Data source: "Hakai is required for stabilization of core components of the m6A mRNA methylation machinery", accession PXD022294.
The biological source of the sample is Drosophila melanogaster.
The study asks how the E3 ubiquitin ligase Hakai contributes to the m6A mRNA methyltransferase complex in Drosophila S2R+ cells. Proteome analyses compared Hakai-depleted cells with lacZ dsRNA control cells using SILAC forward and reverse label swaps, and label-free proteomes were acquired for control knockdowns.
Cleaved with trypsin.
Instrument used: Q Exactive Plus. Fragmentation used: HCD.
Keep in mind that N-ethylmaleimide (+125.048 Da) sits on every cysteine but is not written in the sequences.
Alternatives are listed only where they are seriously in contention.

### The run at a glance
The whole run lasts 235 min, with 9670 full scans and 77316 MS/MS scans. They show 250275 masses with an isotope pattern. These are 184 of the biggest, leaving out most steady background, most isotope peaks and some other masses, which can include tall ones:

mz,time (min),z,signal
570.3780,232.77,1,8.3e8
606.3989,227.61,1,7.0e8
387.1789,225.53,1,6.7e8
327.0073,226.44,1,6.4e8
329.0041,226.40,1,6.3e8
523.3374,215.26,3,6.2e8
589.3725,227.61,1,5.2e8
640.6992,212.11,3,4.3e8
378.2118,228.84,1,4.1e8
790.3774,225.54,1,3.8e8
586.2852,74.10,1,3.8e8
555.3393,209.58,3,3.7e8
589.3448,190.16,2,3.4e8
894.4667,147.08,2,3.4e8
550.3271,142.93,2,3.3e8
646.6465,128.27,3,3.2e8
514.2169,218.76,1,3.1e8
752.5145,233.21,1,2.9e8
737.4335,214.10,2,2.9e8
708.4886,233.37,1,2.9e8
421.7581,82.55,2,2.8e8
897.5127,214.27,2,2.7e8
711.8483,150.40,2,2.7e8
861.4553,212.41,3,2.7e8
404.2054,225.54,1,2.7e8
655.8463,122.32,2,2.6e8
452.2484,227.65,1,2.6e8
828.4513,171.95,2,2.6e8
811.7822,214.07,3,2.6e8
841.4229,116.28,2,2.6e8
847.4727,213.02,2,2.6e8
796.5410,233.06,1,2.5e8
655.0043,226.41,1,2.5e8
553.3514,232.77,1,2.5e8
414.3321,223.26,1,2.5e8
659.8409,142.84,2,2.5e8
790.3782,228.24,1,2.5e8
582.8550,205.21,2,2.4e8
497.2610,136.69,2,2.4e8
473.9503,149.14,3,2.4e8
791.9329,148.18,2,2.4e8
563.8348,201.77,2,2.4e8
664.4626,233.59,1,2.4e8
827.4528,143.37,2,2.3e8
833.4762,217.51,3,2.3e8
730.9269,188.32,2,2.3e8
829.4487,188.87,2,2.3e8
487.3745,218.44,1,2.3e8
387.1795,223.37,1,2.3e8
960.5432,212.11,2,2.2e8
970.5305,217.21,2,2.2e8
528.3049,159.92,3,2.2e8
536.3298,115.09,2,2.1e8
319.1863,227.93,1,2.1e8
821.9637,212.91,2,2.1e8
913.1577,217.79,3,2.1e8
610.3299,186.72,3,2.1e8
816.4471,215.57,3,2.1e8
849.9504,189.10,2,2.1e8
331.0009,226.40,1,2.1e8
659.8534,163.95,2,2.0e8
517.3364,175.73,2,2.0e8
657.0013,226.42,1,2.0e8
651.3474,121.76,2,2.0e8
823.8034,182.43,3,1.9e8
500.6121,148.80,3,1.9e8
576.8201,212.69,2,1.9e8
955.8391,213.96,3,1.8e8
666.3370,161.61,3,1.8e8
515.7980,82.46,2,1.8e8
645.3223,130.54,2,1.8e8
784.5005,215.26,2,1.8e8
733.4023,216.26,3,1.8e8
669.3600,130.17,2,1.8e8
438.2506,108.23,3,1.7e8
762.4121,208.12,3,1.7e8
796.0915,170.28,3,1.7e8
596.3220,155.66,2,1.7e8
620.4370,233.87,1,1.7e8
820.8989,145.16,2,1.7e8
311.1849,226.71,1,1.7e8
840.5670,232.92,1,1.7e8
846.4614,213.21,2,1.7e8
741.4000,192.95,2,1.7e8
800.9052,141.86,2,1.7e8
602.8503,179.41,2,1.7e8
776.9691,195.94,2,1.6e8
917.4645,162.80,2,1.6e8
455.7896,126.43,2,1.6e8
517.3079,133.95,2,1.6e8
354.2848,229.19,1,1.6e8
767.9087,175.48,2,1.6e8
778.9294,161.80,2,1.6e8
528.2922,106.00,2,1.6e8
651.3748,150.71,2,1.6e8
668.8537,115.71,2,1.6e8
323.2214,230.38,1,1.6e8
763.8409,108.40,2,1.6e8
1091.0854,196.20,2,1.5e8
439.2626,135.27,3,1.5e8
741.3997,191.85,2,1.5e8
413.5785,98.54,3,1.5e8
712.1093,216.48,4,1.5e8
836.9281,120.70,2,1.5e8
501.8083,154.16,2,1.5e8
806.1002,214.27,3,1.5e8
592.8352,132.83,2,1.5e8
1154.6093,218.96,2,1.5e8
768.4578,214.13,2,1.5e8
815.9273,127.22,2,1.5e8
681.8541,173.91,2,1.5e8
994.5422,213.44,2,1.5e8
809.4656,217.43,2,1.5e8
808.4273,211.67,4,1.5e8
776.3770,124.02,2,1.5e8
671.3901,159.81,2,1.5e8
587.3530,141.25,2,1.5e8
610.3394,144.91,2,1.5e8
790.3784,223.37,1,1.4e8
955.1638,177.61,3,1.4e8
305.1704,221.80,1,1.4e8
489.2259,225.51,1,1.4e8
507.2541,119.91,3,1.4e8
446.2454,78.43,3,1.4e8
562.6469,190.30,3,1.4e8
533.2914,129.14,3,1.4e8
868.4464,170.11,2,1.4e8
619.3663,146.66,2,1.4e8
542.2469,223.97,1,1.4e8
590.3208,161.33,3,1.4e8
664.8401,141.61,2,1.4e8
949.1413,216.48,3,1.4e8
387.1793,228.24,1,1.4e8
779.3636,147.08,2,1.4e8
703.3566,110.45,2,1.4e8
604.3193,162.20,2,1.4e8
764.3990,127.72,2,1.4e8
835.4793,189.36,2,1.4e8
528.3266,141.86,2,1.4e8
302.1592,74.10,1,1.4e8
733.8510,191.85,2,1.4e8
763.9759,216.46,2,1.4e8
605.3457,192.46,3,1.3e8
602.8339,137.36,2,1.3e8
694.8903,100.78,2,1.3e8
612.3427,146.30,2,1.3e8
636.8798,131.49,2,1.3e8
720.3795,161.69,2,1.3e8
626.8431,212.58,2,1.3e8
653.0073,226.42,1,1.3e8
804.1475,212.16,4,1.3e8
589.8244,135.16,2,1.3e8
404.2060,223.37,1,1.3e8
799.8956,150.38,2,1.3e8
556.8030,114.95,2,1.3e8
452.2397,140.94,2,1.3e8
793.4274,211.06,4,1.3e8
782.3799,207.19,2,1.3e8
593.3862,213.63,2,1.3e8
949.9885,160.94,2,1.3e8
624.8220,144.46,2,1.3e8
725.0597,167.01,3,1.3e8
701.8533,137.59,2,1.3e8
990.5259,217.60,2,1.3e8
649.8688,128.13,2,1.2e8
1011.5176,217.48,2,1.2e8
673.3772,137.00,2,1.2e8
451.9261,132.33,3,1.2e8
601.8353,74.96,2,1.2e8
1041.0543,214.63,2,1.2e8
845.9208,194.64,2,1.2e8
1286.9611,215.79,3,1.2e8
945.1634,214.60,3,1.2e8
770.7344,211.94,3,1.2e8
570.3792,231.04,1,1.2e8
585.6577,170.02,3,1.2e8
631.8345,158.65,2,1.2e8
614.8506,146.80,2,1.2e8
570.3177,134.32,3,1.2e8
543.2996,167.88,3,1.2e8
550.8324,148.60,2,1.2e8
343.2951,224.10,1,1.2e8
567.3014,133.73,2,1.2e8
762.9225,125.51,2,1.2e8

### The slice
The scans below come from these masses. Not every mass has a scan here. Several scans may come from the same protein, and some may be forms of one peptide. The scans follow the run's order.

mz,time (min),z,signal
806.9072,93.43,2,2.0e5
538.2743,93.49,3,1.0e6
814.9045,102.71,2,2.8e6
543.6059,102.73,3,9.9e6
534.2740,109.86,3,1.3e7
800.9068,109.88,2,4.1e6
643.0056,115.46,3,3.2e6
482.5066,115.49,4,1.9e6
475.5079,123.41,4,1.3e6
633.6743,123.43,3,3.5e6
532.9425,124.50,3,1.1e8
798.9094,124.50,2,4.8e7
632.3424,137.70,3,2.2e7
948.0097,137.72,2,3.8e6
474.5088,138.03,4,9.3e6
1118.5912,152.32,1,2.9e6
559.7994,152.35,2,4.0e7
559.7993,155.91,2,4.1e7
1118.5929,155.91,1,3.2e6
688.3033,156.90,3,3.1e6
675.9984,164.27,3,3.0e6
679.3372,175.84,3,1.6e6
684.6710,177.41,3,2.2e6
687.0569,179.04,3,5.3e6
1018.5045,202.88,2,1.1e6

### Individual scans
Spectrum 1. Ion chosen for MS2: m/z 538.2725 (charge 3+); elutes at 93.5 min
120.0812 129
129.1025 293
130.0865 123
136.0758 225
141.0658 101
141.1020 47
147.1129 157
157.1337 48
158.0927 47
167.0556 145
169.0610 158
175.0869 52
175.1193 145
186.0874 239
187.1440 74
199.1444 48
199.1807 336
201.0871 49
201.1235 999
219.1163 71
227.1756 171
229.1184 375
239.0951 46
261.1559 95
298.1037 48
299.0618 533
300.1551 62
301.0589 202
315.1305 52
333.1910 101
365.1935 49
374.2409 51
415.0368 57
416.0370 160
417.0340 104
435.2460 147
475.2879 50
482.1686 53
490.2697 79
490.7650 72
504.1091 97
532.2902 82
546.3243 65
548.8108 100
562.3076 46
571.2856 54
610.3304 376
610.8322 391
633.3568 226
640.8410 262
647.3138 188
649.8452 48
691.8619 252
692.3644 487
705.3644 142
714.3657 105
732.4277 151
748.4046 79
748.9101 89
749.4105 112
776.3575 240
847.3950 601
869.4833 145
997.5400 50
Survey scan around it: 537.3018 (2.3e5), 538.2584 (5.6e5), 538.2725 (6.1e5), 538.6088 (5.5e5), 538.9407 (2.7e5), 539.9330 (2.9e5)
Assignment: ANEW(+15.99)VQHVSATLGGK
Confidence in the match: probable
Lower-ranked matches: -
Protein: Alanine--tRNA ligase, cytoplasmic (AlaRS, Q9VLM8)
Fragment ions: {"y1 +K": 147.11, "y3 +GG": 261.16, "y4 +L": 374.24, "y5 +T": 475.29, "y6 +A": 546.32, "y7 +S": 633.36, "y8 +V": 732.43, "y9 +H": 869.48, "y9++": 435.25, "y10 +Q": 997.54, "y11++ +V": 548.81, "y12++ +W(+15.99)": 649.85, "y13++ +E": 714.37, "b2 +AN": 186.09, "b3 +E": 315.13, "y1-H2O": 129.10, "y1-NH3": 130.09, "y10-H2O++": 490.27, "y10-NH3++": 490.77, "y12-H2O++": 640.84, "y13-H2O++": 705.36, "b2-NH3": 169.06, "b3-NH3": 298.10, "a2": 158.09, "int VQH": 365.19}

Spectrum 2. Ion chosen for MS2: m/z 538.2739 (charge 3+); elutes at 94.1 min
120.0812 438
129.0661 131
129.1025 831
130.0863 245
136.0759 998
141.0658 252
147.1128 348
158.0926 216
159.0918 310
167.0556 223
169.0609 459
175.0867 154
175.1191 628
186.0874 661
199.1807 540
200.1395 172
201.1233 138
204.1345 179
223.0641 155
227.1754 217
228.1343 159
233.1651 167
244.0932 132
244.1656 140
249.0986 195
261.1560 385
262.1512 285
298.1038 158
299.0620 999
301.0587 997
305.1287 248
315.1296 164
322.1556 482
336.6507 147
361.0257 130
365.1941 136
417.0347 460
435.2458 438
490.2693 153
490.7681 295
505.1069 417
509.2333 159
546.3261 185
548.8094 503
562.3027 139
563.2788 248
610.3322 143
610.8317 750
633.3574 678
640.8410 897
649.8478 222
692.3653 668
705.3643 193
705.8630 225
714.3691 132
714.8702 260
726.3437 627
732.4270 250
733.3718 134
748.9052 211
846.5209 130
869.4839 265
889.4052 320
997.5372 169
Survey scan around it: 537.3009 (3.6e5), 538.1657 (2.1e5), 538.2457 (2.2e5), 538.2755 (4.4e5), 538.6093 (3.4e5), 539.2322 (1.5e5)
Same precursor as scan 1. The peaks in common include that scan's y7, y8, y9, y9++, y10, y11++, y12++ and y13++.
Assignment: ANEW(+15.99)VQHVSATLGGK
Confidence in the match: probable
Lower-ranked matches: -
Protein: Alanine--tRNA ligase, cytoplasmic (AlaRS, Q9VLM8)
Fragment ions: {"y1 +K": 147.11, "y2 +G": 204.13, "y3 +G": 261.16, "y6 +ATL": 546.33, "y7 +S": 633.36, "y8 +V": 732.43, "y9 +H": 869.48, "y9++": 435.25, "y10 +Q": 997.54, "y11++ +V": 548.81, "y12++ +W(+15.99)": 649.85, "y13++ +E": 714.37, "b2 +AN": 186.09, "b3 +E": 315.13, "y1-H2O": 129.10, "y1-NH3": 130.09, "y10-H2O++": 490.27, "y12-H2O++": 640.84, "y13-H2O++": 705.36, "b2-NH3": 169.06, "b3-NH3": 298.10, "a2": 158.09, "int LGG": 228.13, "int VQH": 365.19, "imm. W": 159.09, "y13-H2O++ 13C": 705.86}

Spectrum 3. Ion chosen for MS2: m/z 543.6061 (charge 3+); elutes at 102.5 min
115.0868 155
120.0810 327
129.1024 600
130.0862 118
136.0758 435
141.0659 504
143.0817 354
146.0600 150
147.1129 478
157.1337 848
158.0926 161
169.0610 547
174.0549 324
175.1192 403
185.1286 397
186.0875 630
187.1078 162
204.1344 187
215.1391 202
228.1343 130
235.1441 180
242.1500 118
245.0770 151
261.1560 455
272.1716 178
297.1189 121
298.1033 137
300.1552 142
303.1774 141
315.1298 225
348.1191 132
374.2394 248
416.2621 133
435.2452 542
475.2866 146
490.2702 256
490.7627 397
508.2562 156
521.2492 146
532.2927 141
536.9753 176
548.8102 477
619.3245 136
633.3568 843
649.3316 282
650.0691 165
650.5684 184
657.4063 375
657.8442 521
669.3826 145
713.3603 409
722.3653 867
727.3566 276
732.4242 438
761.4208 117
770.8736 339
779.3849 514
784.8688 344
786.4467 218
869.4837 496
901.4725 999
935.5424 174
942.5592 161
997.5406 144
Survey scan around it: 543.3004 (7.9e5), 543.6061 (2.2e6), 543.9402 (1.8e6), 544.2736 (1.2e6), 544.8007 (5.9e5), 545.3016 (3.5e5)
Against scan 2, this peptide measures about 16.00 Da heavier. Shared peaks include scan 2's y2, y3, y7, y8, y9, y9++, y10 and y11++. Moved by the same mass, divided by the ion's charge: that scan's y12++ to 657.84, y13++ to 722.37.
Assignment: ANEW(+31.99)VQHVSATLGGK
Confidence in the match: probable
Lower-ranked matches: -
Protein: Alanine--tRNA ligase, cytoplasmic (AlaRS, Q9VLM8)
Fragment ions: {"y1 +K": 147.11, "y2 +G": 204.13, "y3 +G": 261.16, "y4 +L": 374.24, "y5 +T": 475.29, "y7 +SA": 633.36, "y8 +V": 732.42, "y9 +H": 869.48, "y9++": 435.25, "y10 +Q": 997.54, "y11++ +V": 548.81, "y12++ +W(+31.99)": 657.84, "y13++ +E": 722.37, "y14++ +N": 779.38, "b2 +AN": 186.09, "b3 +E": 315.13, "y1-H2O": 129.10, "y1-NH3": 130.09, "y2-NH3": 187.11, "y10-H2O++": 490.27, "y10-NH3++": 490.76, "y12-NH3++": 649.33, "y13-H2O++": 713.36, "y14-NH3++": 770.87, "b2-NH3": 169.06, "b3-H2O": 297.12, "b3-NH3": 298.10, "a2": 158.09, "int TL": 215.14, "int VQ": 228.13, "int EW(+31.99)": 348.12}

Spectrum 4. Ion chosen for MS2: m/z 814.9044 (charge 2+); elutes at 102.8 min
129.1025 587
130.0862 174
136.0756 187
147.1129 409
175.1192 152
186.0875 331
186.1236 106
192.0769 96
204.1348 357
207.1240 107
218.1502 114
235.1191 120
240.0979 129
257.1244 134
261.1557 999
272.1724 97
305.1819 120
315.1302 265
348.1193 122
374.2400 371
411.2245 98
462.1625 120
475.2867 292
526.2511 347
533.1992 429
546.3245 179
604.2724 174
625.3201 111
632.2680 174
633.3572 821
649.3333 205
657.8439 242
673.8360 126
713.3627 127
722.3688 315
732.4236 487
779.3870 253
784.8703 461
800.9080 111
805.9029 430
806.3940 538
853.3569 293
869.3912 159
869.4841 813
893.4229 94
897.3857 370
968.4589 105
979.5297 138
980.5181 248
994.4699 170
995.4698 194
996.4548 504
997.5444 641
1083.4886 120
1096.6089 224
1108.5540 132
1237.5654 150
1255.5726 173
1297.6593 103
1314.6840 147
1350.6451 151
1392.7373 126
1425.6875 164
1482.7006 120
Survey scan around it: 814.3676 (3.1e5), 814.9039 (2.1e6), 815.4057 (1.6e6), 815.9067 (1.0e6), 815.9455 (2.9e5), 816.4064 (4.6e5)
The same neutral mass as scan 3, in a different charge state and at about the same time. Shared peaks include scan 3's y5, y7, y8, y9, y10, y12++, y13++ and y14++.
Assignment: ANEW(+31.99)VQHVSATLGGK
Confidence in the match: probable
Lower-ranked matches: -
Protein: Alanine--tRNA ligase, cytoplasmic (AlaRS, Q9VLM8)
Fragment ions: {"y1 +K": 147.11, "y2 +G": 204.13, "y3 +G": 261.16, "y4 +L": 374.24, "y5 +T": 475.29, "y6 +A": 546.32, "y7 +S": 633.36, "y8 +V": 732.42, "y9 +H": 869.48, "y10 +Q": 997.54, "y11 +V": 1096.61, "y12 +W(+31.99)": 1314.68, "y12++": 657.84, "y13++ +E": 722.37, "y14++ +N": 779.39, "b2 +AN": 186.09, "b3 +E": 315.13, "b4 +W(+31.99)": 533.20, "b5 +V": 632.27, "b7 +QH": 897.39, "b8 +V": 996.45, "b9 +S": 1083.49, "b11 +AT": 1255.57, "b13 +LG": 1425.69, "b14 +G": 1482.70, "y1-H2O": 129.10, "y1-NH3": 130.09, "y2-H2O": 186.12, "y10-H2O": 979.53, "y10-NH3": 980.52, "y12-NH3": 1297.66, "y12-NH3++": 649.33, "y13-H2O++": 713.36, "b11-H2O": 1237.57, "b12-H2O": 1350.65, "a5": 604.27, "a7": 869.39, "a8": 968.46, "precursor-H2O++": 805.90, "precursor-NH3++": 806.39, "int EW(+31.99)": 348.12, "int NEW(+31.99)": 462.16}

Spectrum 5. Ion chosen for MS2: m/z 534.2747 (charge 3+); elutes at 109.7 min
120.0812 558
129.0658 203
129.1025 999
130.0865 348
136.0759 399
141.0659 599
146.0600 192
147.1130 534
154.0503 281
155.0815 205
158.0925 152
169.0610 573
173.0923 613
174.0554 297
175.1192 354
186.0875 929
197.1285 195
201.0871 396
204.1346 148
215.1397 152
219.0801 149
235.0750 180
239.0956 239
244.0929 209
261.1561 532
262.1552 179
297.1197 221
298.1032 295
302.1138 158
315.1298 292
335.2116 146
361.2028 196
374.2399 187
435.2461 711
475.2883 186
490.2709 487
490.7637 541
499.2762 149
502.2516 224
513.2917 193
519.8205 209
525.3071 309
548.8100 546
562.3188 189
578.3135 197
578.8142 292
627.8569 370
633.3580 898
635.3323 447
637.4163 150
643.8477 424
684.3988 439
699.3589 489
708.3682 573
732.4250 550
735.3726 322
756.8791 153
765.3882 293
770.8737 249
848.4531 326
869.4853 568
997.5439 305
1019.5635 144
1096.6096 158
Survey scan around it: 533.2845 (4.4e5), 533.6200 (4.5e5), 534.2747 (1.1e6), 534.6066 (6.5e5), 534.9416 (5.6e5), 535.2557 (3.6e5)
Against scan 1, this peptide measures about 11.99 Da lighter. Recurring here: scan 1's y4, y5, y7, y8, y9, y9++, y10 and y11++. Shifted by that mass, divided by the ion's charge: that scan's y12++ to 643.85, y13++ to 708.37.
Assignment: ANEW(+3.99)VQHVSATLGGK
Confidence in the match: probable
Lower-ranked matches: -
Protein: Alanine--tRNA ligase, cytoplasmic (AlaRS, Q9VLM8)
Fragment ions: {"y1 +K": 147.11, "y2 +G": 204.13, "y3 +G": 261.16, "y4 +L": 374.24, "y5 +T": 475.29, "y7 +SA": 633.36, "y8 +V": 732.43, "y9 +H": 869.49, "y9++": 435.25, "y10 +Q": 997.54, "y10++": 499.28, "y11 +V": 1096.61, "y11++": 548.81, "y12++ +W(+3.99)": 643.85, "y13++ +E": 708.37, "y14++ +N": 765.39, "b2 +AN": 186.09, "b3 +E": 315.13, "y1-H2O": 129.10, "y1-NH3": 130.09, "y10-H2O++": 490.27, "y10-NH3++": 490.76, "y12-NH3++": 635.33, "y13-H2O++": 699.36, "y14-NH3++": 756.88, "b2-NH3": 169.06, "b3-H2O": 297.12, "b3-NH3": 298.10, "a2": 158.09, "int AT-H2O": 155.08, "int AT": 173.09, "int TL-H2O": 197.13, "int TL": 215.14, "int NE": 244.09}

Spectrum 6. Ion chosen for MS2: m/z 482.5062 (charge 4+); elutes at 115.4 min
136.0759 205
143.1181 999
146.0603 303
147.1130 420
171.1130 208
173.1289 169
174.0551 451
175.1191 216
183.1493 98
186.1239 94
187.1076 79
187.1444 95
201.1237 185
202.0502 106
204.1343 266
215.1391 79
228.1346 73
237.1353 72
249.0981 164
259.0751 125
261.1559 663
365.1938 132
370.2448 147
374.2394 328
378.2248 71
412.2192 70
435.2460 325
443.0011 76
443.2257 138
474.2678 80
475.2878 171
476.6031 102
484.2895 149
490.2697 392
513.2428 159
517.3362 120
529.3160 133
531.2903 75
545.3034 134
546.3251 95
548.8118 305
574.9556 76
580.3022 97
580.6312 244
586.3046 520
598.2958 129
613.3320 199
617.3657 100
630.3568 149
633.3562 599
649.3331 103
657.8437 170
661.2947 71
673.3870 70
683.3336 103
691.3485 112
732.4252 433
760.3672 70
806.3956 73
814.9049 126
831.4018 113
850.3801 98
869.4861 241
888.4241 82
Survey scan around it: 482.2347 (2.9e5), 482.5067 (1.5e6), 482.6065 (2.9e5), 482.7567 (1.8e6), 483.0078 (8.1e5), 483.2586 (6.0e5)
Against scan 3, this peptide measures about 298.20 Da heavier. Shared peaks include that scan's y4, y5, y7, y8, y9, y9++, y11++ and y12++. Moved by the same mass: scan 3's b2 to 484.29 (b5 here), b3 to 613.33 (b6 here).
Assignment: GLKANEW(+31.99)VQHVSATLGGK
Confidence in the match: probable
Lower-ranked matches: -
Protein: Alanine--tRNA ligase, cytoplasmic (AlaRS, Q9VLM8)
Fragment ions: {"y1 +K": 147.11, "y2 +G": 204.13, "y3 +G": 261.16, "y4 +L": 374.24, "y5 +T": 475.29, "y6 +A": 546.33, "y7 +S": 633.36, "y8 +V": 732.43, "y9 +H": 869.49, "y9++": 435.25, "y11++ +VQ": 548.81, "y12++ +W(+31.99)": 657.84, "y15++ +ANE": 814.90, "y16+++ +K": 586.30, "b2 +GL": 171.11, "b4 +KA": 370.24, "b5 +N": 484.29, "b6 +E": 613.33, "b7 +W(+31.99)": 831.40, "b10++ +VQH": 598.30, "b12++ +VS": 691.35, "y2-H2O": 186.12, "y2-NH3": 187.11, "y10-H2O++": 490.27, "y12-NH3++": 649.33, "y15-NH3++": 806.40, "a2": 143.12, "int TL-CO": 187.14, "int TL": 215.14, "int VQ": 228.13, "int HV": 237.14, "int VQH": 365.19, "int KANE": 443.23}

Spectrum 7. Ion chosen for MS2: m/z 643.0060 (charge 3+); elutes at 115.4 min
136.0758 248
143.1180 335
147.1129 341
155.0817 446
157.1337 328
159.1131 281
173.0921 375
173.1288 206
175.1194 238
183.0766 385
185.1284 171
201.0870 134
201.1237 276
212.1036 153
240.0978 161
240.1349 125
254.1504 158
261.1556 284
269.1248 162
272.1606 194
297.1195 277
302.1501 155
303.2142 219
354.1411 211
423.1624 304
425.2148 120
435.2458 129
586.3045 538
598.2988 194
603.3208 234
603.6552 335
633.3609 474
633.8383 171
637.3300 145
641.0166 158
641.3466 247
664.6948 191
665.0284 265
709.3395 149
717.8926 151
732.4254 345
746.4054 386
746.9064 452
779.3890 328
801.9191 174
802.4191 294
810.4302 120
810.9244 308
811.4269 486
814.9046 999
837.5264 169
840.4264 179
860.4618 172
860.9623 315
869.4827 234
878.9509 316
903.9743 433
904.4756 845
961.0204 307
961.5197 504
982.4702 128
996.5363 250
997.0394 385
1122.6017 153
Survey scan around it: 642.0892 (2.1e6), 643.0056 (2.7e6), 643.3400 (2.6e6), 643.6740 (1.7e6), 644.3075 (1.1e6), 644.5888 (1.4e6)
Assignment: GLKANEW(+31.99)VQHVSATLGGK
Confidence in the match: unlikely
Lower-ranked matches: -
Protein: Alanine--tRNA ligase, cytoplasmic (AlaRS, Q9VLM8), if the peptide is right
Fragment ions: {"y1 +K": 147.11, "y3 +GG": 261.16, "y7": 633.36, "y8 +V": 732.43, "y9 +H": 869.48, "y9++": 435.25, "y14++": 779.39, "y15++ +A": 814.90, "y16++ +K": 878.95, "y16+++": 586.30, "b10++": 598.30, "a2": 143.12, "precursor-NH3+++": 637.33, "int TLG-H2O": 254.15, "int TLG": 272.16}

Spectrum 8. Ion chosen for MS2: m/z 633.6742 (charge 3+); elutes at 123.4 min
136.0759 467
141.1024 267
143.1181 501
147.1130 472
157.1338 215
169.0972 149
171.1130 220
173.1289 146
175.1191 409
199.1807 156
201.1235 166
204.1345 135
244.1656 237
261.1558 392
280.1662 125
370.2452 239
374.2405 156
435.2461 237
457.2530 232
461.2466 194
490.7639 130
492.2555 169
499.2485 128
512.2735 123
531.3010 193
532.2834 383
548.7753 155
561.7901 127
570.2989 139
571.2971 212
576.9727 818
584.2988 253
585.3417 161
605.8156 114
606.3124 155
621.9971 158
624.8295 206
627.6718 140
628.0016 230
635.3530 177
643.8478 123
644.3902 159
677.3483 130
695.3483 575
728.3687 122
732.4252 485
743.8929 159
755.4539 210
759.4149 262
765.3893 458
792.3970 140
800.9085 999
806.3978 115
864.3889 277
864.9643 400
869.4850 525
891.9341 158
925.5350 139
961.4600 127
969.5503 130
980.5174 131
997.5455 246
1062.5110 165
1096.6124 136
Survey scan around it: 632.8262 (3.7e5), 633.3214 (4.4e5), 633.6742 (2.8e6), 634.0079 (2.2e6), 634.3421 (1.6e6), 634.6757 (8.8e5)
Against scan 5, the neutral mass is about 298.20 Da heavier. Recurring here: that scan's y4, y8, y9, y9++, y10, y11, y12++ and y14++.
Assignment: GLKANEW(+3.99)VQHVSATLGGK
Confidence in the match: probable
Lower-ranked matches: -
Protein: Alanine--tRNA ligase, cytoplasmic (AlaRS, Q9VLM8)
Fragment ions: {"y1 +K": 147.11, "y2 +G": 204.13, "y3 +G": 261.16, "y4 +L": 374.24, "y8": 732.43, "y9 +H": 869.49, "y9++": 435.25, "y10 +Q": 997.55, "y11 +V": 1096.61, "y12++ +W(+3.99)": 643.85, "y14++ +NE": 765.39, "y15++ +A": 800.91, "y16++ +K": 864.96, "y16+++": 576.97, "b2 +GL": 171.11, "b4 +KA": 370.25, "b10++": 584.30, "b12++ +VS": 677.35, "y10-NH3": 980.52, "y10-NH3++": 490.76, "y15-NH3++": 792.40, "b3-H2O++": 141.10, "b11-H2O++": 624.83, "a2": 143.12, "precursor-H2O+++": 627.67, "precursor-NH3+++": 628.00}

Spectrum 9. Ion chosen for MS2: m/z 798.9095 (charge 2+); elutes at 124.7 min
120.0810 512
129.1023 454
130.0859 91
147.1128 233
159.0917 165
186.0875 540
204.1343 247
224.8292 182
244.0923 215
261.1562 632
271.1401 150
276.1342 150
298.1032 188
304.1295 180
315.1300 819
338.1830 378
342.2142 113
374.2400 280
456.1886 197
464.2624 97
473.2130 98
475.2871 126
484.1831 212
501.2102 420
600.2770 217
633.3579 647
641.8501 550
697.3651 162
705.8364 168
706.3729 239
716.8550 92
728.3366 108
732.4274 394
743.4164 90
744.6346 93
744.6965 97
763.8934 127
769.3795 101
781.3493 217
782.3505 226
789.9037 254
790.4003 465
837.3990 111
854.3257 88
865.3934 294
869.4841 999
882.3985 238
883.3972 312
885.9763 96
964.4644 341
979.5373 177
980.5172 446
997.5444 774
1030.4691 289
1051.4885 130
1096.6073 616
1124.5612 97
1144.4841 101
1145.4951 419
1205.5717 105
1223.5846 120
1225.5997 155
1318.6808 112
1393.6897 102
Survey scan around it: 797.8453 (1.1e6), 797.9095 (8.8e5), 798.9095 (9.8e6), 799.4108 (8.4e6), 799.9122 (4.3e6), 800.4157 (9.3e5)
Relative to scan 5, this peptide measures about 4.00 Da lighter. Shared peaks include scan 5's y3, y4, y5, y7, y8, y9, y10 and y11. Shifted by that mass, divided by the ion's charge: that scan's y12++ to 641.85, y13++ to 706.37.
Assignment: ANEWVQHVSATLGGK
Confidence in the match: confident
Lower-ranked matches: -
Protein: Alanine--tRNA ligase, cytoplasmic (AlaRS, Q9VLM8)
Fragment ions: {"y1 +K": 147.11, "y2 +G": 204.13, "y3 +G": 261.16, "y4 +L": 374.24, "y5 +T": 475.29, "y7 +SA": 633.36, "y8 +V": 732.43, "y9 +H": 869.48, "y10 +Q": 997.54, "y11 +V": 1096.61, "y12++ +W": 641.85, "y13++ +E": 706.37, "b2 +AN": 186.09, "b3 +E": 315.13, "b4 +W": 501.21, "b5 +V": 600.28, "b6 +Q": 728.34, "b7 +H": 865.39, "b8 +V": 964.46, "b9 +S": 1051.49, "b11 +AT": 1223.58, "b13 +LG": 1393.69, "y1-H2O": 129.10, "y1-NH3": 130.09, "y10-H2O": 979.54, "y10-NH3": 980.52, "y13-H2O++": 697.37, "b3-NH3": 298.10, "b4-NH3": 484.18, "b11-H2O": 1205.57, "b14-H2O++": 716.86, "a4": 473.21, "a7": 837.40, "precursor-H2O++": 789.90, "precursor-NH3++": 790.40, "int NE": 244.09, "int VQHV": 464.26, "imm. W": 159.09}

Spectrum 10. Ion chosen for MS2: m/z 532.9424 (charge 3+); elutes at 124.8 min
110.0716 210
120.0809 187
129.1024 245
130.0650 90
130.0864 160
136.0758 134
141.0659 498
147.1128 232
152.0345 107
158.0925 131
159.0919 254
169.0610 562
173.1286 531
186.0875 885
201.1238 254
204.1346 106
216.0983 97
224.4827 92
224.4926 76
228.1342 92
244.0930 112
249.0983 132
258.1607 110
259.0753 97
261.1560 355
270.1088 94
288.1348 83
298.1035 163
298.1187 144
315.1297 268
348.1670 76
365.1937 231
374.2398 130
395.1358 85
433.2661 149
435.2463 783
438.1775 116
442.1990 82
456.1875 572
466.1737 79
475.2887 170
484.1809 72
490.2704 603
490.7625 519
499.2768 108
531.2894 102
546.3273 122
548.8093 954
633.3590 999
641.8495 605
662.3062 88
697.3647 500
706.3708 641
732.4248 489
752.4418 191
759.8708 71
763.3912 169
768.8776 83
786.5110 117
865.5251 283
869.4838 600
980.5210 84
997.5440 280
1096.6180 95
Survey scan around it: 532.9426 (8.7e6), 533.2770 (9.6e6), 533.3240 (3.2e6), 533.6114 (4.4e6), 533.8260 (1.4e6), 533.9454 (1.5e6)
Same neutral mass as scan 9, in a different charge state and at about the same time. The peaks in common include scan 9's y5, y7, y8, y9, y10, y11, y12++ and y13++.
Assignment: ANEWVQHVSATLGGK
Confidence in the match: confident
Lower-ranked matches: -
Protein: Alanine--tRNA ligase, cytoplasmic (AlaRS, Q9VLM8)
Fragment ions: {"y1 +K": 147.11, "y2 +G": 204.13, "y3 +G": 261.16, "y4 +L": 374.24, "y5 +T": 475.29, "y6 +A": 546.33, "y7 +S": 633.36, "y8 +V": 732.42, "y9 +H": 869.48, "y9++": 435.25, "y10 +Q": 997.54, "y10++": 499.28, "y11 +V": 1096.62, "y11++": 548.81, "y12++ +W": 641.85, "y13++ +E": 706.37, "y14++ +N": 763.39, "b2 +AN": 186.09, "b3 +E": 315.13, "y1-H2O": 129.10, "y1-NH3": 130.09, "y10-NH3": 980.52, "y10-H2O++": 490.27, "y10-NH3++": 490.76, "y13-H2O++": 697.36, "b2-NH3": 169.06, "b3-NH3": 298.10, "b4-NH3": 484.18, "a2": 158.09, "int NE-CO": 216.10, "int VQ": 228.13, "int NE": 244.09, "int VQH": 365.19, "imm. H": 110.07, "imm. W": 159.09}

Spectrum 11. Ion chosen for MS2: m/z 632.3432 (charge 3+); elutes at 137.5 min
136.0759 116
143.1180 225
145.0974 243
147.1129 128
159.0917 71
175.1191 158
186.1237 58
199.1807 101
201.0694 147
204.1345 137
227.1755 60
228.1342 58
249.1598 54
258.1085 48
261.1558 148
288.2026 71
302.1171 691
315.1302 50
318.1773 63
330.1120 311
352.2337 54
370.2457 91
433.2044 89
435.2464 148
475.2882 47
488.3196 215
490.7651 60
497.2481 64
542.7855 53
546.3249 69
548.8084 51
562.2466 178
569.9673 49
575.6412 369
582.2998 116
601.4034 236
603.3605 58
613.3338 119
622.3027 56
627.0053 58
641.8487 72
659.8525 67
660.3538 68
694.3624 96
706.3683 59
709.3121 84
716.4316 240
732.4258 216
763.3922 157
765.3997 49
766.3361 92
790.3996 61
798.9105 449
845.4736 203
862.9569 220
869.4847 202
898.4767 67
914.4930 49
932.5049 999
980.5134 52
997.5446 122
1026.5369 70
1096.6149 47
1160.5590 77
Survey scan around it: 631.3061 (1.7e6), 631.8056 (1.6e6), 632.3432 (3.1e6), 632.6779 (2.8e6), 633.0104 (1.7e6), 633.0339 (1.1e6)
Relative to scan 8, this peptide measures about 3.99 Da lighter. The peaks in common include scan 8's y1, y2, y3, y8, y9, y9++, y10 and y11. Moved by the same mass, divided by the ion's charge: scan 8's b10++ to 582.30, y12++ to 641.85, y14++ to 763.39, y15++ to 798.91, y16++ to 862.96.
Assignment: GLKANEWVQHVSATLGGK
Confidence in the match: confident
Lower-ranked matches: -
Protein: Alanine--tRNA ligase, cytoplasmic (AlaRS, Q9VLM8)
Fragment ions: {"y1 +K": 147.11, "y2 +G": 204.13, "y3 +G": 261.16, "y5 +TL": 475.29, "y6 +A": 546.32, "y8 +VS": 732.43, "y9 +H": 869.48, "y9++": 435.25, "y10 +Q": 997.54, "y11 +V": 1096.61, "y11++": 548.81, "y12++ +W": 641.85, "y13++ +E": 706.37, "y14++ +N": 763.39, "y15++ +A": 798.91, "y16++ +K": 862.96, "y16+++": 575.64, "b4": 370.25, "b6 +NE": 613.33, "b8 +WV": 898.48, "b9 +Q": 1026.54, "b10++ +H": 582.30, "y2-H2O": 186.12, "y10-NH3": 980.51, "y10-NH3++": 490.77, "y15-NH3++": 790.40, "b4-H2O": 352.23, "a2": 143.12, "int LGG": 228.13, "int ANE": 315.13, "imm. W": 159.09}

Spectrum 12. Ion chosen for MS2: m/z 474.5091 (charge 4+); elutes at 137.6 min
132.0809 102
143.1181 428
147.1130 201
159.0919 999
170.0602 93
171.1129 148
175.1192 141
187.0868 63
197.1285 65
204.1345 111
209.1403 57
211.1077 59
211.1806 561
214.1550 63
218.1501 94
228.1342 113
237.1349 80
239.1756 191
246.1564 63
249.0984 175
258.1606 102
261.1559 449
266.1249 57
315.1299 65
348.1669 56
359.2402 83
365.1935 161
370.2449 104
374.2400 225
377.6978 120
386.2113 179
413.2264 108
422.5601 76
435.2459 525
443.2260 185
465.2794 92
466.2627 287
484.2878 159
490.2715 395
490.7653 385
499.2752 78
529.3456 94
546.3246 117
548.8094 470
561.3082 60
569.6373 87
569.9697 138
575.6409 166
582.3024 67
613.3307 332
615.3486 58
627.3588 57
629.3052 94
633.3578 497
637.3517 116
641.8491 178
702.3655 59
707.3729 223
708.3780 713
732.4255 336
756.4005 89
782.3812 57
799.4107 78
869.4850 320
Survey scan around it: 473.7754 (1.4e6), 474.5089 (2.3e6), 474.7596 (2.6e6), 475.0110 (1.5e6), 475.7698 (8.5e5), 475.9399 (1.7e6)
Same neutral mass as scan 11, in a different charge state and at about the same time. Recurring here: that scan's y3, y6, y8, y9, y9++, y11++, y12++ and y16+++.
Assignment: GLKANEWVQHVSATLGGK
Confidence in the match: confident
Lower-ranked matches: -
Protein: Alanine--tRNA ligase, cytoplasmic (AlaRS, Q9VLM8)
Fragment ions: {"y1 +K": 147.11, "y2 +G": 204.13, "y3 +G": 261.16, "y4 +L": 374.24, "y6 +AT": 546.32, "y7 +S": 633.36, "y8 +V": 732.43, "y9 +H": 869.49, "y9++": 435.25, "y10++ +Q": 499.28, "y11++ +V": 548.81, "y12++ +W": 641.85, "y16+++": 575.64, "b2 +GL": 171.11, "b4 +KA": 370.24, "b5 +N": 484.29, "b6 +E": 613.33, "b7 +W": 799.41, "b10++ +VQH": 582.30, "y7-H2O": 615.35, "y10-H2O++": 490.27, "y10-NH3++": 490.77, "b7-NH3": 782.38, "a2": 143.12, "int HV-CO": 209.14, "int VQ": 228.13, "int HV": 237.13, "int QH": 266.12, "int ANE": 315.13, "int VQH": 365.19, "int KANE": 443.23, "imm. W": 159.09}

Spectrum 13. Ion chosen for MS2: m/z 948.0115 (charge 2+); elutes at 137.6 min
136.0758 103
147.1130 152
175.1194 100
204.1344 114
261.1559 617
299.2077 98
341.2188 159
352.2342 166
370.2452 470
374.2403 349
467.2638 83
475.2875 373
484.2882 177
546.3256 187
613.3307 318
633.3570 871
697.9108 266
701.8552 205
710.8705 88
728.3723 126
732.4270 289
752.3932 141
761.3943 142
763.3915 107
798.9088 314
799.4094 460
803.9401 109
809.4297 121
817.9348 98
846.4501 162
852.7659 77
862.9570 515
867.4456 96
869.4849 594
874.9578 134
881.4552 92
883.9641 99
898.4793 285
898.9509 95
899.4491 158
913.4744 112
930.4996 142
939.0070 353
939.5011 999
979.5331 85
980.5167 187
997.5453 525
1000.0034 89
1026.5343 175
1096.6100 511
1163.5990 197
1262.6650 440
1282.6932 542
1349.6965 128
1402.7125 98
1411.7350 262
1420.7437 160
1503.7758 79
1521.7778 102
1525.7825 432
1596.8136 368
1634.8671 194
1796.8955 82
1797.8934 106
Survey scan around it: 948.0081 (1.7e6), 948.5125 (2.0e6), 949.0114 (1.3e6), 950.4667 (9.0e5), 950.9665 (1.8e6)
The same neutral mass as scan 11, at another charge and at about the same time. Recurring here: scan 11's y6, y8, y9, y10, y11, y14++, y15++ and y16++.
Assignment: GLKANEWVQHVSATLGGK
Confidence in the match: confident
Lower-ranked matches: -
Protein: Alanine--tRNA ligase, cytoplasmic (AlaRS, Q9VLM8)
Fragment ions: {"y1 +K": 147.11, "y2 +G": 204.13, "y3 +G": 261.16, "y4 +L": 374.24, "y5 +T": 475.29, "y6 +A": 546.33, "y7 +S": 633.36, "y8 +V": 732.43, "y9 +H": 869.48, "y10 +Q": 997.55, "y11 +V": 1096.61, "y12 +W": 1282.69, "y13 +E": 1411.74, "y14 +N": 1525.78, "y14++": 763.39, "y15 +A": 1596.81, "y15++": 798.91, "y16++ +K": 862.96, "b3 +GLK": 299.21, "b4 +A": 370.25, "b5 +N": 484.29, "b6 +E": 613.33, "b7 +W": 799.41, "b8 +V": 898.48, "b9 +Q": 1026.53, "b10 +H": 1163.60, "b11 +V": 1262.67, "b12 +S": 1349.70, "b13 +A": 1420.74, "b13++": 710.87, "b14 +T": 1521.78, "b14++": 761.39, "b15 +L": 1634.87, "b15++": 817.93, "b16++ +G": 846.45, "b17++ +G": 874.96, "y10-H2O": 979.53, "y10-NH3": 980.52, "b4-H2O": 352.23, "b5-NH3": 467.26, "b8-NH3": 881.46, "b13-H2O": 1402.71, "b14-H2O": 1503.78, "b14-H2O++": 752.39, "b15-NH3++": 809.43, "precursor-H2O++": 939.01, "precursor-NH3++": 939.50}

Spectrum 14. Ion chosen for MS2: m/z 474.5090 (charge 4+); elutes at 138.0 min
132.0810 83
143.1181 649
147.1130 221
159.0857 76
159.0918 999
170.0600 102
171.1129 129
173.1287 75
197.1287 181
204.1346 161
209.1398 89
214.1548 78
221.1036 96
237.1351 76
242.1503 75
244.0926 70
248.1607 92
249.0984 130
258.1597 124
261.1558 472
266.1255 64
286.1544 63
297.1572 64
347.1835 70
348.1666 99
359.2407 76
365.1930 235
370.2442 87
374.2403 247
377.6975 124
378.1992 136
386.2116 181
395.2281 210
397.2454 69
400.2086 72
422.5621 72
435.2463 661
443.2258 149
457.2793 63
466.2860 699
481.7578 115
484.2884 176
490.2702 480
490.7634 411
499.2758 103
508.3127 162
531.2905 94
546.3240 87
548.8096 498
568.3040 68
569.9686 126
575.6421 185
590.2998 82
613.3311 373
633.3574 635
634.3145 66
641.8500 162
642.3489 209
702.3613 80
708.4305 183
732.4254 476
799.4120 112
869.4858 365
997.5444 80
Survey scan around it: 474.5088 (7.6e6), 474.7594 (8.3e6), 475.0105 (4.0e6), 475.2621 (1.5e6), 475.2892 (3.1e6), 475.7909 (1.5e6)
The same precursor as scan 12 and at about the same time. Shared peaks include scan 12's y7, y8, y9, y9++, y10++, y11++, y12++ and y16+++.
Assignment: GLKANEWVQHVSATLGGK
Confidence in the match: confident
Lower-ranked matches: -
Protein: Alanine--tRNA ligase, cytoplasmic (AlaRS, Q9VLM8)
Fragment ions: {"y1 +K": 147.11, "y2 +G": 204.13, "y3 +G": 261.16, "y4 +L": 374.24, "y6 +AT": 546.32, "y7 +S": 633.36, "y8 +V": 732.43, "y9 +H": 869.49, "y9++": 435.25, "y10 +Q": 997.54, "y10++": 499.28, "y11++ +V": 548.81, "y12++ +W": 641.85, "y16+++": 575.64, "b2 +GL": 171.11, "b4 +KA": 370.24, "b5 +N": 484.29, "b6 +E": 613.33, "b7 +W": 799.41, "b7++": 400.21, "y5-H2O": 457.28, "y10-H2O++": 490.27, "y10-NH3++": 490.76, "b13-NH3++": 702.36, "a2": 143.12, "int HV-CO": 209.14, "int HV": 237.14, "int NE": 244.09, "int WV-CO": 258.16, "int QH": 266.13, "int WV": 286.15, "int VQH": 365.19, "int KANE": 443.23, "imm. W": 159.09, "y12++ 13C": 642.35}

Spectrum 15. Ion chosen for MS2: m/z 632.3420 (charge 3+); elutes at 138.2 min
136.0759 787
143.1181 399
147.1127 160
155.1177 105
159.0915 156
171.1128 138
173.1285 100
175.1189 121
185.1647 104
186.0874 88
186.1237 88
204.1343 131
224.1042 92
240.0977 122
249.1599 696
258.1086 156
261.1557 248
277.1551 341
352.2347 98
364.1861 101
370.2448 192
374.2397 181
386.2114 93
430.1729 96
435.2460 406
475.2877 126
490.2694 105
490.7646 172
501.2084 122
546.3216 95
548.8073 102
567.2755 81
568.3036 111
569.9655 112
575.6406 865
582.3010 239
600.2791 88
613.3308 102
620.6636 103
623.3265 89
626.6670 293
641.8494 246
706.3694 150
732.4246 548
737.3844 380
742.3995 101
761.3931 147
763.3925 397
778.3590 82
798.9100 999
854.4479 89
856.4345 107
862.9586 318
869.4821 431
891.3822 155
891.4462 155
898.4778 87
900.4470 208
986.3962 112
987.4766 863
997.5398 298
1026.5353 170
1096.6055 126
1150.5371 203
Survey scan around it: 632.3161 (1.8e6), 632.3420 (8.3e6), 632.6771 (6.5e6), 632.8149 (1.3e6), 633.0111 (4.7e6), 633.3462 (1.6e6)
The same neutral mass as scan 14, at another charge and at about the same time. The peaks in common include that scan's y6, y8, y9, y9++, y10, y11++, y12++ and y16+++.
Assignment: GLKANEWVQHVSATLGGK
Confidence in the match: confident
Lower-ranked matches: -
Protein: Alanine--tRNA ligase, cytoplasmic (AlaRS, Q9VLM8)
Fragment ions: {"y1 +K": 147.11, "y2 +G": 204.13, "y3 +G": 261.16, "y4 +L": 374.24, "y5 +T": 475.29, "y6 +A": 546.32, "y8 +VS": 732.42, "y9 +H": 869.48, "y9++": 435.25, "y10 +Q": 997.54, "y11 +V": 1096.61, "y11++": 548.81, "y12++ +W": 641.85, "y13++ +E": 706.37, "y14++ +N": 763.39, "y15++ +A": 798.91, "y16++ +K": 862.96, "y16+++": 575.64, "b2 +GL": 171.11, "b4 +KA": 370.24, "b6 +NE": 613.33, "b8 +WV": 898.48, "b9 +Q": 1026.54, "b10++ +H": 582.30, "b14++": 761.39, "y2-H2O": 186.12, "y10-H2O++": 490.27, "y10-NH3++": 490.76, "y16-NH3++": 854.45, "b4-H2O": 352.23, "b11-NH3++": 623.33, "a2": 143.12, "precursor-NH3+++": 626.67, "int AN": 186.09, "int NEW": 430.17, "int ANEW": 501.21, "imm. W": 159.09}

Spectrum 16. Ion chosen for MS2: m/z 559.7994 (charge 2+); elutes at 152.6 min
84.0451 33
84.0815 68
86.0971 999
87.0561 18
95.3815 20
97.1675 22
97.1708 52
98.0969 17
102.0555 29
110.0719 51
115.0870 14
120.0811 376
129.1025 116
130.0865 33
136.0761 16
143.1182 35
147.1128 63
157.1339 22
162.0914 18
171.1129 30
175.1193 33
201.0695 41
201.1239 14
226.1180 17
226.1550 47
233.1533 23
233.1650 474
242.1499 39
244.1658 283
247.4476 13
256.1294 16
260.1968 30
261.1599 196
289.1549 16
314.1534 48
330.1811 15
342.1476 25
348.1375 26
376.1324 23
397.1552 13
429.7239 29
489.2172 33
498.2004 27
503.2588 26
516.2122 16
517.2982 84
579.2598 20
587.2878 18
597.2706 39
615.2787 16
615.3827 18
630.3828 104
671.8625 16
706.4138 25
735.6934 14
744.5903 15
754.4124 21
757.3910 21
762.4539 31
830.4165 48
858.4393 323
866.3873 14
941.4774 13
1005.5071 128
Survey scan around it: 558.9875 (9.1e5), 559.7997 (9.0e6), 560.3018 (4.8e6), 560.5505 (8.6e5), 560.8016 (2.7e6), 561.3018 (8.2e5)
Assignment: IFCLSSVPK
Confidence in the match: confident
Lower-ranked matches: -
Protein: Alanine--tRNA ligase, cytoplasmic (AlaRS, Q9VLM8)
Fragment ions: {"y1 +K": 147.11, "y2 +P": 244.17, "y5 +SSV": 517.30, "y6 +L": 630.38, "y7 +C": 858.44, "y7++": 429.72, "y8 +F": 1005.51, "y8++": 503.26, "b2 +IF": 261.16, "b3 +C": 489.22, "y1-H2O": 129.10, "y1-NH3": 130.09, "y2-H2O": 226.16, "a2": 233.17, "int LS": 201.12, "int CL-CO": 314.15, "int CL": 342.15, "int FC-CO": 348.14, "int FC": 376.13, "int CLSS": 516.21, "imm. K-NH3": 84.08, "imm. L/I": 86.10, "imm. F": 120.08}

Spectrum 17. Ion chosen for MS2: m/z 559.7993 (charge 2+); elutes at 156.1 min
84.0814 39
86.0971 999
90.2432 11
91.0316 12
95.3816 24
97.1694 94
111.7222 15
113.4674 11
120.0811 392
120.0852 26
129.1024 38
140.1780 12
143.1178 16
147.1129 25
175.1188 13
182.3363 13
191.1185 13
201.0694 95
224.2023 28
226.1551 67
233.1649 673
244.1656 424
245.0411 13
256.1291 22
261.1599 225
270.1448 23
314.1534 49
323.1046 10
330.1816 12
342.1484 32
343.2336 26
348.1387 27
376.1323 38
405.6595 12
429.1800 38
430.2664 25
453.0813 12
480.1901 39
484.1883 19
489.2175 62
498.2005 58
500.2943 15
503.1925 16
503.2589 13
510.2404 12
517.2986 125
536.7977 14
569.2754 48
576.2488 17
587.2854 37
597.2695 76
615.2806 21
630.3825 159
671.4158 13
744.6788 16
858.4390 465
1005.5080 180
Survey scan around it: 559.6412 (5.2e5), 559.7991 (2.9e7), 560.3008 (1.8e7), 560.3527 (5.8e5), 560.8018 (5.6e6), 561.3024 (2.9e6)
The same precursor as scan 16, but 3 min later. Shared peaks include that scan's b3, y1, y2, y5, y6, y7, y8 and y8++.
Assignment: IFCLSSVPK
Confidence in the match: confident
Lower-ranked matches: -
Protein: Alanine--tRNA ligase, cytoplasmic (AlaRS, Q9VLM8)
Fragment ions: {"y1 +K": 147.11, "y2 +P": 244.17, "y3 +V": 343.23, "y4 +S": 430.27, "y5 +S": 517.30, "y6 +L": 630.38, "y7 +C": 858.44, "y8 +F": 1005.51, "y8++": 503.26, "b2 +IF": 261.16, "b3 +C": 489.22, "y1-H2O": 129.10, "y2-H2O": 226.16, "a2": 233.16, "int CL-CO": 314.15, "int CL": 342.15, "int FC-CO": 348.14, "int FC": 376.13, "int CLS": 429.18, "int FCLS": 576.25, "imm. K-NH3": 84.08, "imm. L/I": 86.10, "imm. F": 120.08}

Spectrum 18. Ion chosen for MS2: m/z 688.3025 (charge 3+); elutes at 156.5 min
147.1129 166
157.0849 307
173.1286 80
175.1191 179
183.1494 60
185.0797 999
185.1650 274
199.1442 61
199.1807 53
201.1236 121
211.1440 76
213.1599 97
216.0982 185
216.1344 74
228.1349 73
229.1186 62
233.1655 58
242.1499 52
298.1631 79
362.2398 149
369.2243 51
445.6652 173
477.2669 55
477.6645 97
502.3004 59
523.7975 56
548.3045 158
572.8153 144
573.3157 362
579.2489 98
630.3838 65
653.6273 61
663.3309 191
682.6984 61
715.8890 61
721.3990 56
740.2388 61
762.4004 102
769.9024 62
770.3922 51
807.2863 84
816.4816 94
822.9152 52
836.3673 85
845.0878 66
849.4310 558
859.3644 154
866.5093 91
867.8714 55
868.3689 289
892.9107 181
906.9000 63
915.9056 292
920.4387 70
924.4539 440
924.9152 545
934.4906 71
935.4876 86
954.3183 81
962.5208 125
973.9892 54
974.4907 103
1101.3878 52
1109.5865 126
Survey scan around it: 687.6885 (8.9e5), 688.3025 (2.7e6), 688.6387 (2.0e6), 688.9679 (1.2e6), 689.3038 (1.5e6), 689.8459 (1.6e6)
Assignment: SQLPDAAAM(+15.99)FLSVDADSKK with an iron(III) ion in place of three protons (+52.911 Da) (unlocalised)
Confidence in the match: probable
Lower-ranked matches: -
Protein: Alanine--tRNA ligase, cytoplasmic (AlaRS, Q9VLM8)
Fragment ions: {"y1 +K": 147.11, "y3 +SK": 362.24, "y4 +D": 477.27, "y5 +A": 548.30, "y6 +D": 663.33, "y7 +V": 762.40, "y8 +S": 849.43, "y9 +L": 962.52, "y10 +F": 1109.59, "y16++": 867.87, "b2 +SQ": 216.10, "b8": 807.29, "b9 +M(+15.99)": 954.32, "b10 +F": 1101.39}

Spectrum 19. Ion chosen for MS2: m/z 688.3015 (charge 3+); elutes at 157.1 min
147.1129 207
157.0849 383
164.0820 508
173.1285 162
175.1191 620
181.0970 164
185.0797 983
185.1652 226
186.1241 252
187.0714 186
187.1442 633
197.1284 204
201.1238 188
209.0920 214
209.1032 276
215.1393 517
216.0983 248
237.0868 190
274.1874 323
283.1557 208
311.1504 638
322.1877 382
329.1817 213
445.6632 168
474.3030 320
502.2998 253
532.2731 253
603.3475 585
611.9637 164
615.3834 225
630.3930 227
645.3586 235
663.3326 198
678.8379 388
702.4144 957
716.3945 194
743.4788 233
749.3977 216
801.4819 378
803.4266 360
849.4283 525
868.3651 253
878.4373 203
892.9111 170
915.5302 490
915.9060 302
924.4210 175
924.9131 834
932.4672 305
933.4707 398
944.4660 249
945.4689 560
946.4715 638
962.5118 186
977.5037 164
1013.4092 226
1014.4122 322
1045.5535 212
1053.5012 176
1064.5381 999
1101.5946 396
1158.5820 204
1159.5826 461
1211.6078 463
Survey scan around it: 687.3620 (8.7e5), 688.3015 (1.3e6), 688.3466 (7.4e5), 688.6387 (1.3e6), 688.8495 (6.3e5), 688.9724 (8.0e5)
Assignment: SQLPDAAAM(+15.99)FLSVDADSKK + an iron(III) ion in place of three protons (+52.911 Da) (site open)
Confidence in the match: possible
Lower-ranked matches: -
Protein: Alanine--tRNA ligase, cytoplasmic (AlaRS, Q9VLM8), if the peptide is right
Fragment ions: {"y1 +K": 147.11, "y6": 663.33, "y8 +SV": 849.43, "y9 +L": 962.51, "b2 +SQ": 216.10, "b3 +L": 329.18, "y17-NH3++": 915.91}

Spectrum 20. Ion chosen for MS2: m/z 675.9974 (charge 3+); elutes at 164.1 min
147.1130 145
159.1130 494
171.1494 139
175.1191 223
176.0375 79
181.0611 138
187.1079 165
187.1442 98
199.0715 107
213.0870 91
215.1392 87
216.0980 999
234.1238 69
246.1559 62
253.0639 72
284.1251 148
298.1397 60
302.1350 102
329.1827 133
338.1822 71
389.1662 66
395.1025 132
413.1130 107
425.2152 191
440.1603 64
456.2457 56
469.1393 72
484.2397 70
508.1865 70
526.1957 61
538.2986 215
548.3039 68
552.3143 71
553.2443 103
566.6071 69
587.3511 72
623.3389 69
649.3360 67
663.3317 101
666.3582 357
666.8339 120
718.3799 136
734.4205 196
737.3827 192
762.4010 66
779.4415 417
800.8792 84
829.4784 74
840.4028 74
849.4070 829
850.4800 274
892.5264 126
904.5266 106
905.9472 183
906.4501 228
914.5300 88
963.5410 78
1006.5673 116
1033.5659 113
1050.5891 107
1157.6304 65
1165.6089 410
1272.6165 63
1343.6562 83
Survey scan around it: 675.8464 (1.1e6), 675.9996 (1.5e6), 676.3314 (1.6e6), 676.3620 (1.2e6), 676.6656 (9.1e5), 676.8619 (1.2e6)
Against scan 18, this peptide measures about 36.92 Da lighter. Recurring here: scan 18's b2, y1, y5, y6 and y7. Moved by the same mass, divided by the ion's charge: scan 18's y16++ to 849.41.
Assignment: SQLPDAAAM(+31.99)FLSVDADSKK
Confidence in the match: probable
Lower-ranked matches: -
Protein: Alanine--tRNA ligase, cytoplasmic (AlaRS, Q9VLM8)
Fragment ions: {"y1 +K": 147.11, "y5": 548.30, "y6 +D": 663.33, "y7 +V": 762.40, "y8++ +S": 425.22, "y11 +M(+31.99)FL": 1272.62, "y12 +A": 1343.66, "y15++ +DAA": 800.88, "y16++ +P": 849.41, "y16+++": 566.61, "y17++ +L": 905.95, "b2 +SQ": 216.10, "b3 +L": 329.18, "y16-H2O++": 840.40, "b2-NH3": 199.07, "int PDA": 284.13, "int SVD": 302.14, "y17++ 13C": 906.45}

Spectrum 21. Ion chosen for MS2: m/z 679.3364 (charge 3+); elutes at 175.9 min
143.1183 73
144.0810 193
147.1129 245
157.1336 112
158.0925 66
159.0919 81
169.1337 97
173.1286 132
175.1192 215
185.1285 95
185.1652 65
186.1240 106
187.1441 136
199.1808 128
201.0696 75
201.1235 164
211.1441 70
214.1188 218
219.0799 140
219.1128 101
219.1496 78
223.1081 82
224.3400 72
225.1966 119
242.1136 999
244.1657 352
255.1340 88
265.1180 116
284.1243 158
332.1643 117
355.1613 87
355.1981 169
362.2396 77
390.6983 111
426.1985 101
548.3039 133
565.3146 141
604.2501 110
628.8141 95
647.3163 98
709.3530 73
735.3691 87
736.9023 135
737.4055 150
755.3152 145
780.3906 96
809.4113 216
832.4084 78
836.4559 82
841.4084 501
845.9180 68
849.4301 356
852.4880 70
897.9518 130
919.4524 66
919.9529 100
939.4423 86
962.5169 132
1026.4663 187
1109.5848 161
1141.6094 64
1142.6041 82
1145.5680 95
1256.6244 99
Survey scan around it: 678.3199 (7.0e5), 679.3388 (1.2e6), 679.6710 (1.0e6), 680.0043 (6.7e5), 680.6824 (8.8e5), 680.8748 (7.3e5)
Relative to scan 18, the neutral mass is about 26.90 Da lighter. Shared peaks include that scan's y1, y3, y5, y8, y9 and y10. Moved by the same mass: scan 18's b8 to 780.39.
Assignment: (+26.02)-SQLPDAAAM(+15.99)FLSVDADSKK
Confidence in the match: likely
Lower-ranked matches: -
Protein: Alanine--tRNA ligase, cytoplasmic (AlaRS, Q9VLM8), if the peptide is right
Fragment ions: {"y1 +K": 147.11, "y3 +SK": 362.24, "y5 +AD": 548.30, "y8 +SVD": 849.43, "y9 +L": 962.52, "y10 +F": 1109.58, "y11 +M(+15.99)": 1256.62, "y11++": 628.81, "y14++ +AAA": 735.37, "y16++ +PD": 841.41, "y17++ +L": 897.95, "b2 +(+26.02)-SQ": 242.11, "b3 +L": 355.20, "b7": 709.35, "b8 +A": 780.39, "y8-NH3": 832.41, "y16-CH4SO++": 809.41, "a2": 214.12, "int LS-CO": 173.13, "int LS": 201.12, "int LP": 211.14, "int AM(+15.99)": 219.08, "int PDA": 284.12, "int PDAA": 355.16, "int PDAAA": 426.20}

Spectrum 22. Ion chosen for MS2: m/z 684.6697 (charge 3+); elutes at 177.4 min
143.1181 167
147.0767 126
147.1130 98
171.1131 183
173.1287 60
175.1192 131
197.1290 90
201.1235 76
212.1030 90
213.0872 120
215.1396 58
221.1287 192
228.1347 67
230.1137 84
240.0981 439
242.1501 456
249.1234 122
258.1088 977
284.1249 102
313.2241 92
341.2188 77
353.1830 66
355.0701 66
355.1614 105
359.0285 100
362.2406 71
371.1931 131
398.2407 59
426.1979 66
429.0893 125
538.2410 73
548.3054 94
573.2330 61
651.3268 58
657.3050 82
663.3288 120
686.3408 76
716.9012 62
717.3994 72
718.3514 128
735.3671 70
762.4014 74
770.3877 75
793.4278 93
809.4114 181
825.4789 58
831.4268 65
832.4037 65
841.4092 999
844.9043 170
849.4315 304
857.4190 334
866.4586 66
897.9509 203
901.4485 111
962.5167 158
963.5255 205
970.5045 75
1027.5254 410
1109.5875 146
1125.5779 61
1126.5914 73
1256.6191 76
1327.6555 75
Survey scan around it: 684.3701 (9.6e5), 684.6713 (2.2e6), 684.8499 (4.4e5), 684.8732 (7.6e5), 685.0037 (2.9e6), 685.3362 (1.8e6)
Compared with scan 18, this peptide measures about 10.90 Da lighter. Recurring here: that scan's y1, y3, y5, y6, y7, y8, y9 and y10.
Assignment: (+42.01)-SQLPDAAAM(+15.99)FLSVDADSKK
Confidence in the match: probable
Lower-ranked matches: -
Protein: Alanine--tRNA ligase, cytoplasmic (AlaRS, Q9VLM8)
Fragment ions: {"y1 +K": 147.11, "y3 +SK": 362.24, "y5 +AD": 548.31, "y6 +D": 663.33, "y7 +V": 762.40, "y8 +S": 849.43, "y9 +L": 962.52, "y10 +F": 1109.59, "y11 +M(+15.99)": 1256.62, "y12 +A": 1327.66, "y14++ +AA": 735.37, "y16++ +PD": 841.41, "y17++ +L": 897.95, "b2 +(+42.01)-SQ": 258.11, "b3 +L": 371.19, "y8-H2O": 831.43, "y8-NH3": 832.40, "y16-CH4SO++": 809.41, "b2-H2O": 240.10, "b3-H2O": 353.18, "a2": 230.11, "int LS-CO": 173.13, "int LS": 201.12, "int PD": 213.09, "int QL": 242.15, "int PDA": 284.12, "int PDAA": 355.16, "int PDAAA": 426.20, "int PDAAAM(+15.99)": 573.23}

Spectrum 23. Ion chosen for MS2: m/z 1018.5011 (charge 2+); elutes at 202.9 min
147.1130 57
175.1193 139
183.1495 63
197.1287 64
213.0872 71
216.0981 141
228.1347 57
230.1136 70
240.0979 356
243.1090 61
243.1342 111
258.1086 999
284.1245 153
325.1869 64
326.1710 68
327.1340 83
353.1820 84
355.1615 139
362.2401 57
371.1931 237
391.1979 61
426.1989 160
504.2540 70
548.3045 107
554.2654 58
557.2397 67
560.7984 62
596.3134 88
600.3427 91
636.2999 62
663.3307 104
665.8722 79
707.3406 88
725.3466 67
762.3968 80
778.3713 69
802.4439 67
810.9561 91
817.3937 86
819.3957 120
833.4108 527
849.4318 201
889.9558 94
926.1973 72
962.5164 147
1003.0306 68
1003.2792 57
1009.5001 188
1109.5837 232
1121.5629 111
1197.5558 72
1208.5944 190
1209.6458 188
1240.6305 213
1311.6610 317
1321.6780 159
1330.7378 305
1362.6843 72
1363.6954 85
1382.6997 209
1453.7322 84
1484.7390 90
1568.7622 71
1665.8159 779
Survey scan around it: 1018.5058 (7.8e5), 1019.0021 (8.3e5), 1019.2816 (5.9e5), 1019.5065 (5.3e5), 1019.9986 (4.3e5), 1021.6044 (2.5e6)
Relative to scan 22, this peptide measures about 16.00 Da lighter. Shared peaks include that scan's y1, y3, y5, y6, y7, y8, y9 and y10. Moved by the same mass, divided by the ion's charge: that scan's y11 to 1240.63, y12 to 1311.66, y16++ to 833.41, y17++ to 889.96.
Assignment: (+42.01)-SQLPDAAAMFLSVDADSKK
Confidence in the match: likely
Lower-ranked matches: -
Protein: Alanine--tRNA ligase, cytoplasmic (AlaRS, Q9VLM8), if the peptide is right
Fragment ions: {"y1 +K": 147.11, "y3 +SK": 362.24, "y5 +AD": 548.30, "y6 +D": 663.33, "y7 +V": 762.40, "y8 +S": 849.43, "y9 +L": 962.52, "y10 +F": 1109.58, "y11 +M": 1240.63, "y12 +A": 1311.66, "y13 +A": 1382.70, "y14 +A": 1453.73, "y15 +D": 1568.76, "y16 +P": 1665.82, "y16++": 833.41, "y17++ +L": 889.96, "b2 +(+42.01)-SQ": 258.11, "b3 +L": 371.19, "b7": 725.35, "b2-H2O": 240.10, "b3-H2O": 353.18, "b6-H2O": 636.30, "b7-H2O": 707.34, "b8-H2O": 778.37, "a2": 230.11, "precursor-H2O++": 1009.50, "int PD": 213.09, "int PDA": 284.12, "int LPD": 326.17, "int PDAA": 355.16, "int PDAAA": 426.20, "int PDAAAM": 557.24}

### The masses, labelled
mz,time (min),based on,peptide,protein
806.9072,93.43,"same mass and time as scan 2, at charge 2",ANEW(+15.99)VQHVSATLGGK,AlaRS
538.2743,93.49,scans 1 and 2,ANEW(+15.99)VQHVSATLGGK,AlaRS
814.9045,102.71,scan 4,ANEW(+31.99)VQHVSATLGGK,AlaRS
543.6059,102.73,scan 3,ANEW(+31.99)VQHVSATLGGK,AlaRS
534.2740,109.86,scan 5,ANEW(+3.99)VQHVSATLGGK,AlaRS
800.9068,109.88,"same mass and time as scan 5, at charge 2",ANEW(+3.99)VQHVSATLGGK,AlaRS
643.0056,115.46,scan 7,GLKANEW(+31.99)VQHVSATLGGK (only a guess),"AlaRS, if the peptide is right"
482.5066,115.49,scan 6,GLKANEW(+31.99)VQHVSATLGGK,AlaRS
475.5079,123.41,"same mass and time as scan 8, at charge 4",GLKANEW(+3.99)VQHVSATLGGK,AlaRS
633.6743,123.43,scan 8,GLKANEW(+3.99)VQHVSATLGGK,AlaRS
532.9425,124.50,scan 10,ANEWVQHVSATLGGK,AlaRS
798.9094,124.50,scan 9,ANEWVQHVSATLGGK,AlaRS
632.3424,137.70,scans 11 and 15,GLKANEWVQHVSATLGGK,AlaRS
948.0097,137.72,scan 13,GLKANEWVQHVSATLGGK,AlaRS
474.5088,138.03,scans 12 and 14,GLKANEWVQHVSATLGGK,AlaRS
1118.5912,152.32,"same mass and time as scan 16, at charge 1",IFCLSSVPK,AlaRS
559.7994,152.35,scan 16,IFCLSSVPK,AlaRS
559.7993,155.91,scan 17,IFCLSSVPK,AlaRS
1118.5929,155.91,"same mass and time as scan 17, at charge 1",IFCLSSVPK,AlaRS
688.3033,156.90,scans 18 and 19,"SQLPDAAAM(+15.99)FLSVDADSKK and an iron(III) ion in place of three protons (+52.911 Da), position not fixed by the fragments",AlaRS
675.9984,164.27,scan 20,SQLPDAAAM(+31.99)FLSVDADSKK,AlaRS
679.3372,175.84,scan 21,(+26.02)-SQLPDAAAM(+15.99)FLSVDADSKK (uncertain),"AlaRS, if the peptide is right"
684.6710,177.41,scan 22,(+42.01)-SQLPDAAAM(+15.99)FLSVDADSKK,AlaRS
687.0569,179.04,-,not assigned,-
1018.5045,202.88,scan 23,(+42.01)-SQLPDAAAMFLSVDADSKK (uncertain),"AlaRS, if the peptide is right"

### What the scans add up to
- Scans 1, 2, 3, 4, 5, 6, 8, 9, 10, 11, 12, 13, 14, 15, 16, 17, 18, 20 and 22: 4 peptides of Alanine--tRNA ligase, cytoplasmic (AlaRS, Q9VLM8). These scans cover residues 882-909 and 915-932 of its 966 residues. Scans 7, 19, 21 and 23 may belong here too.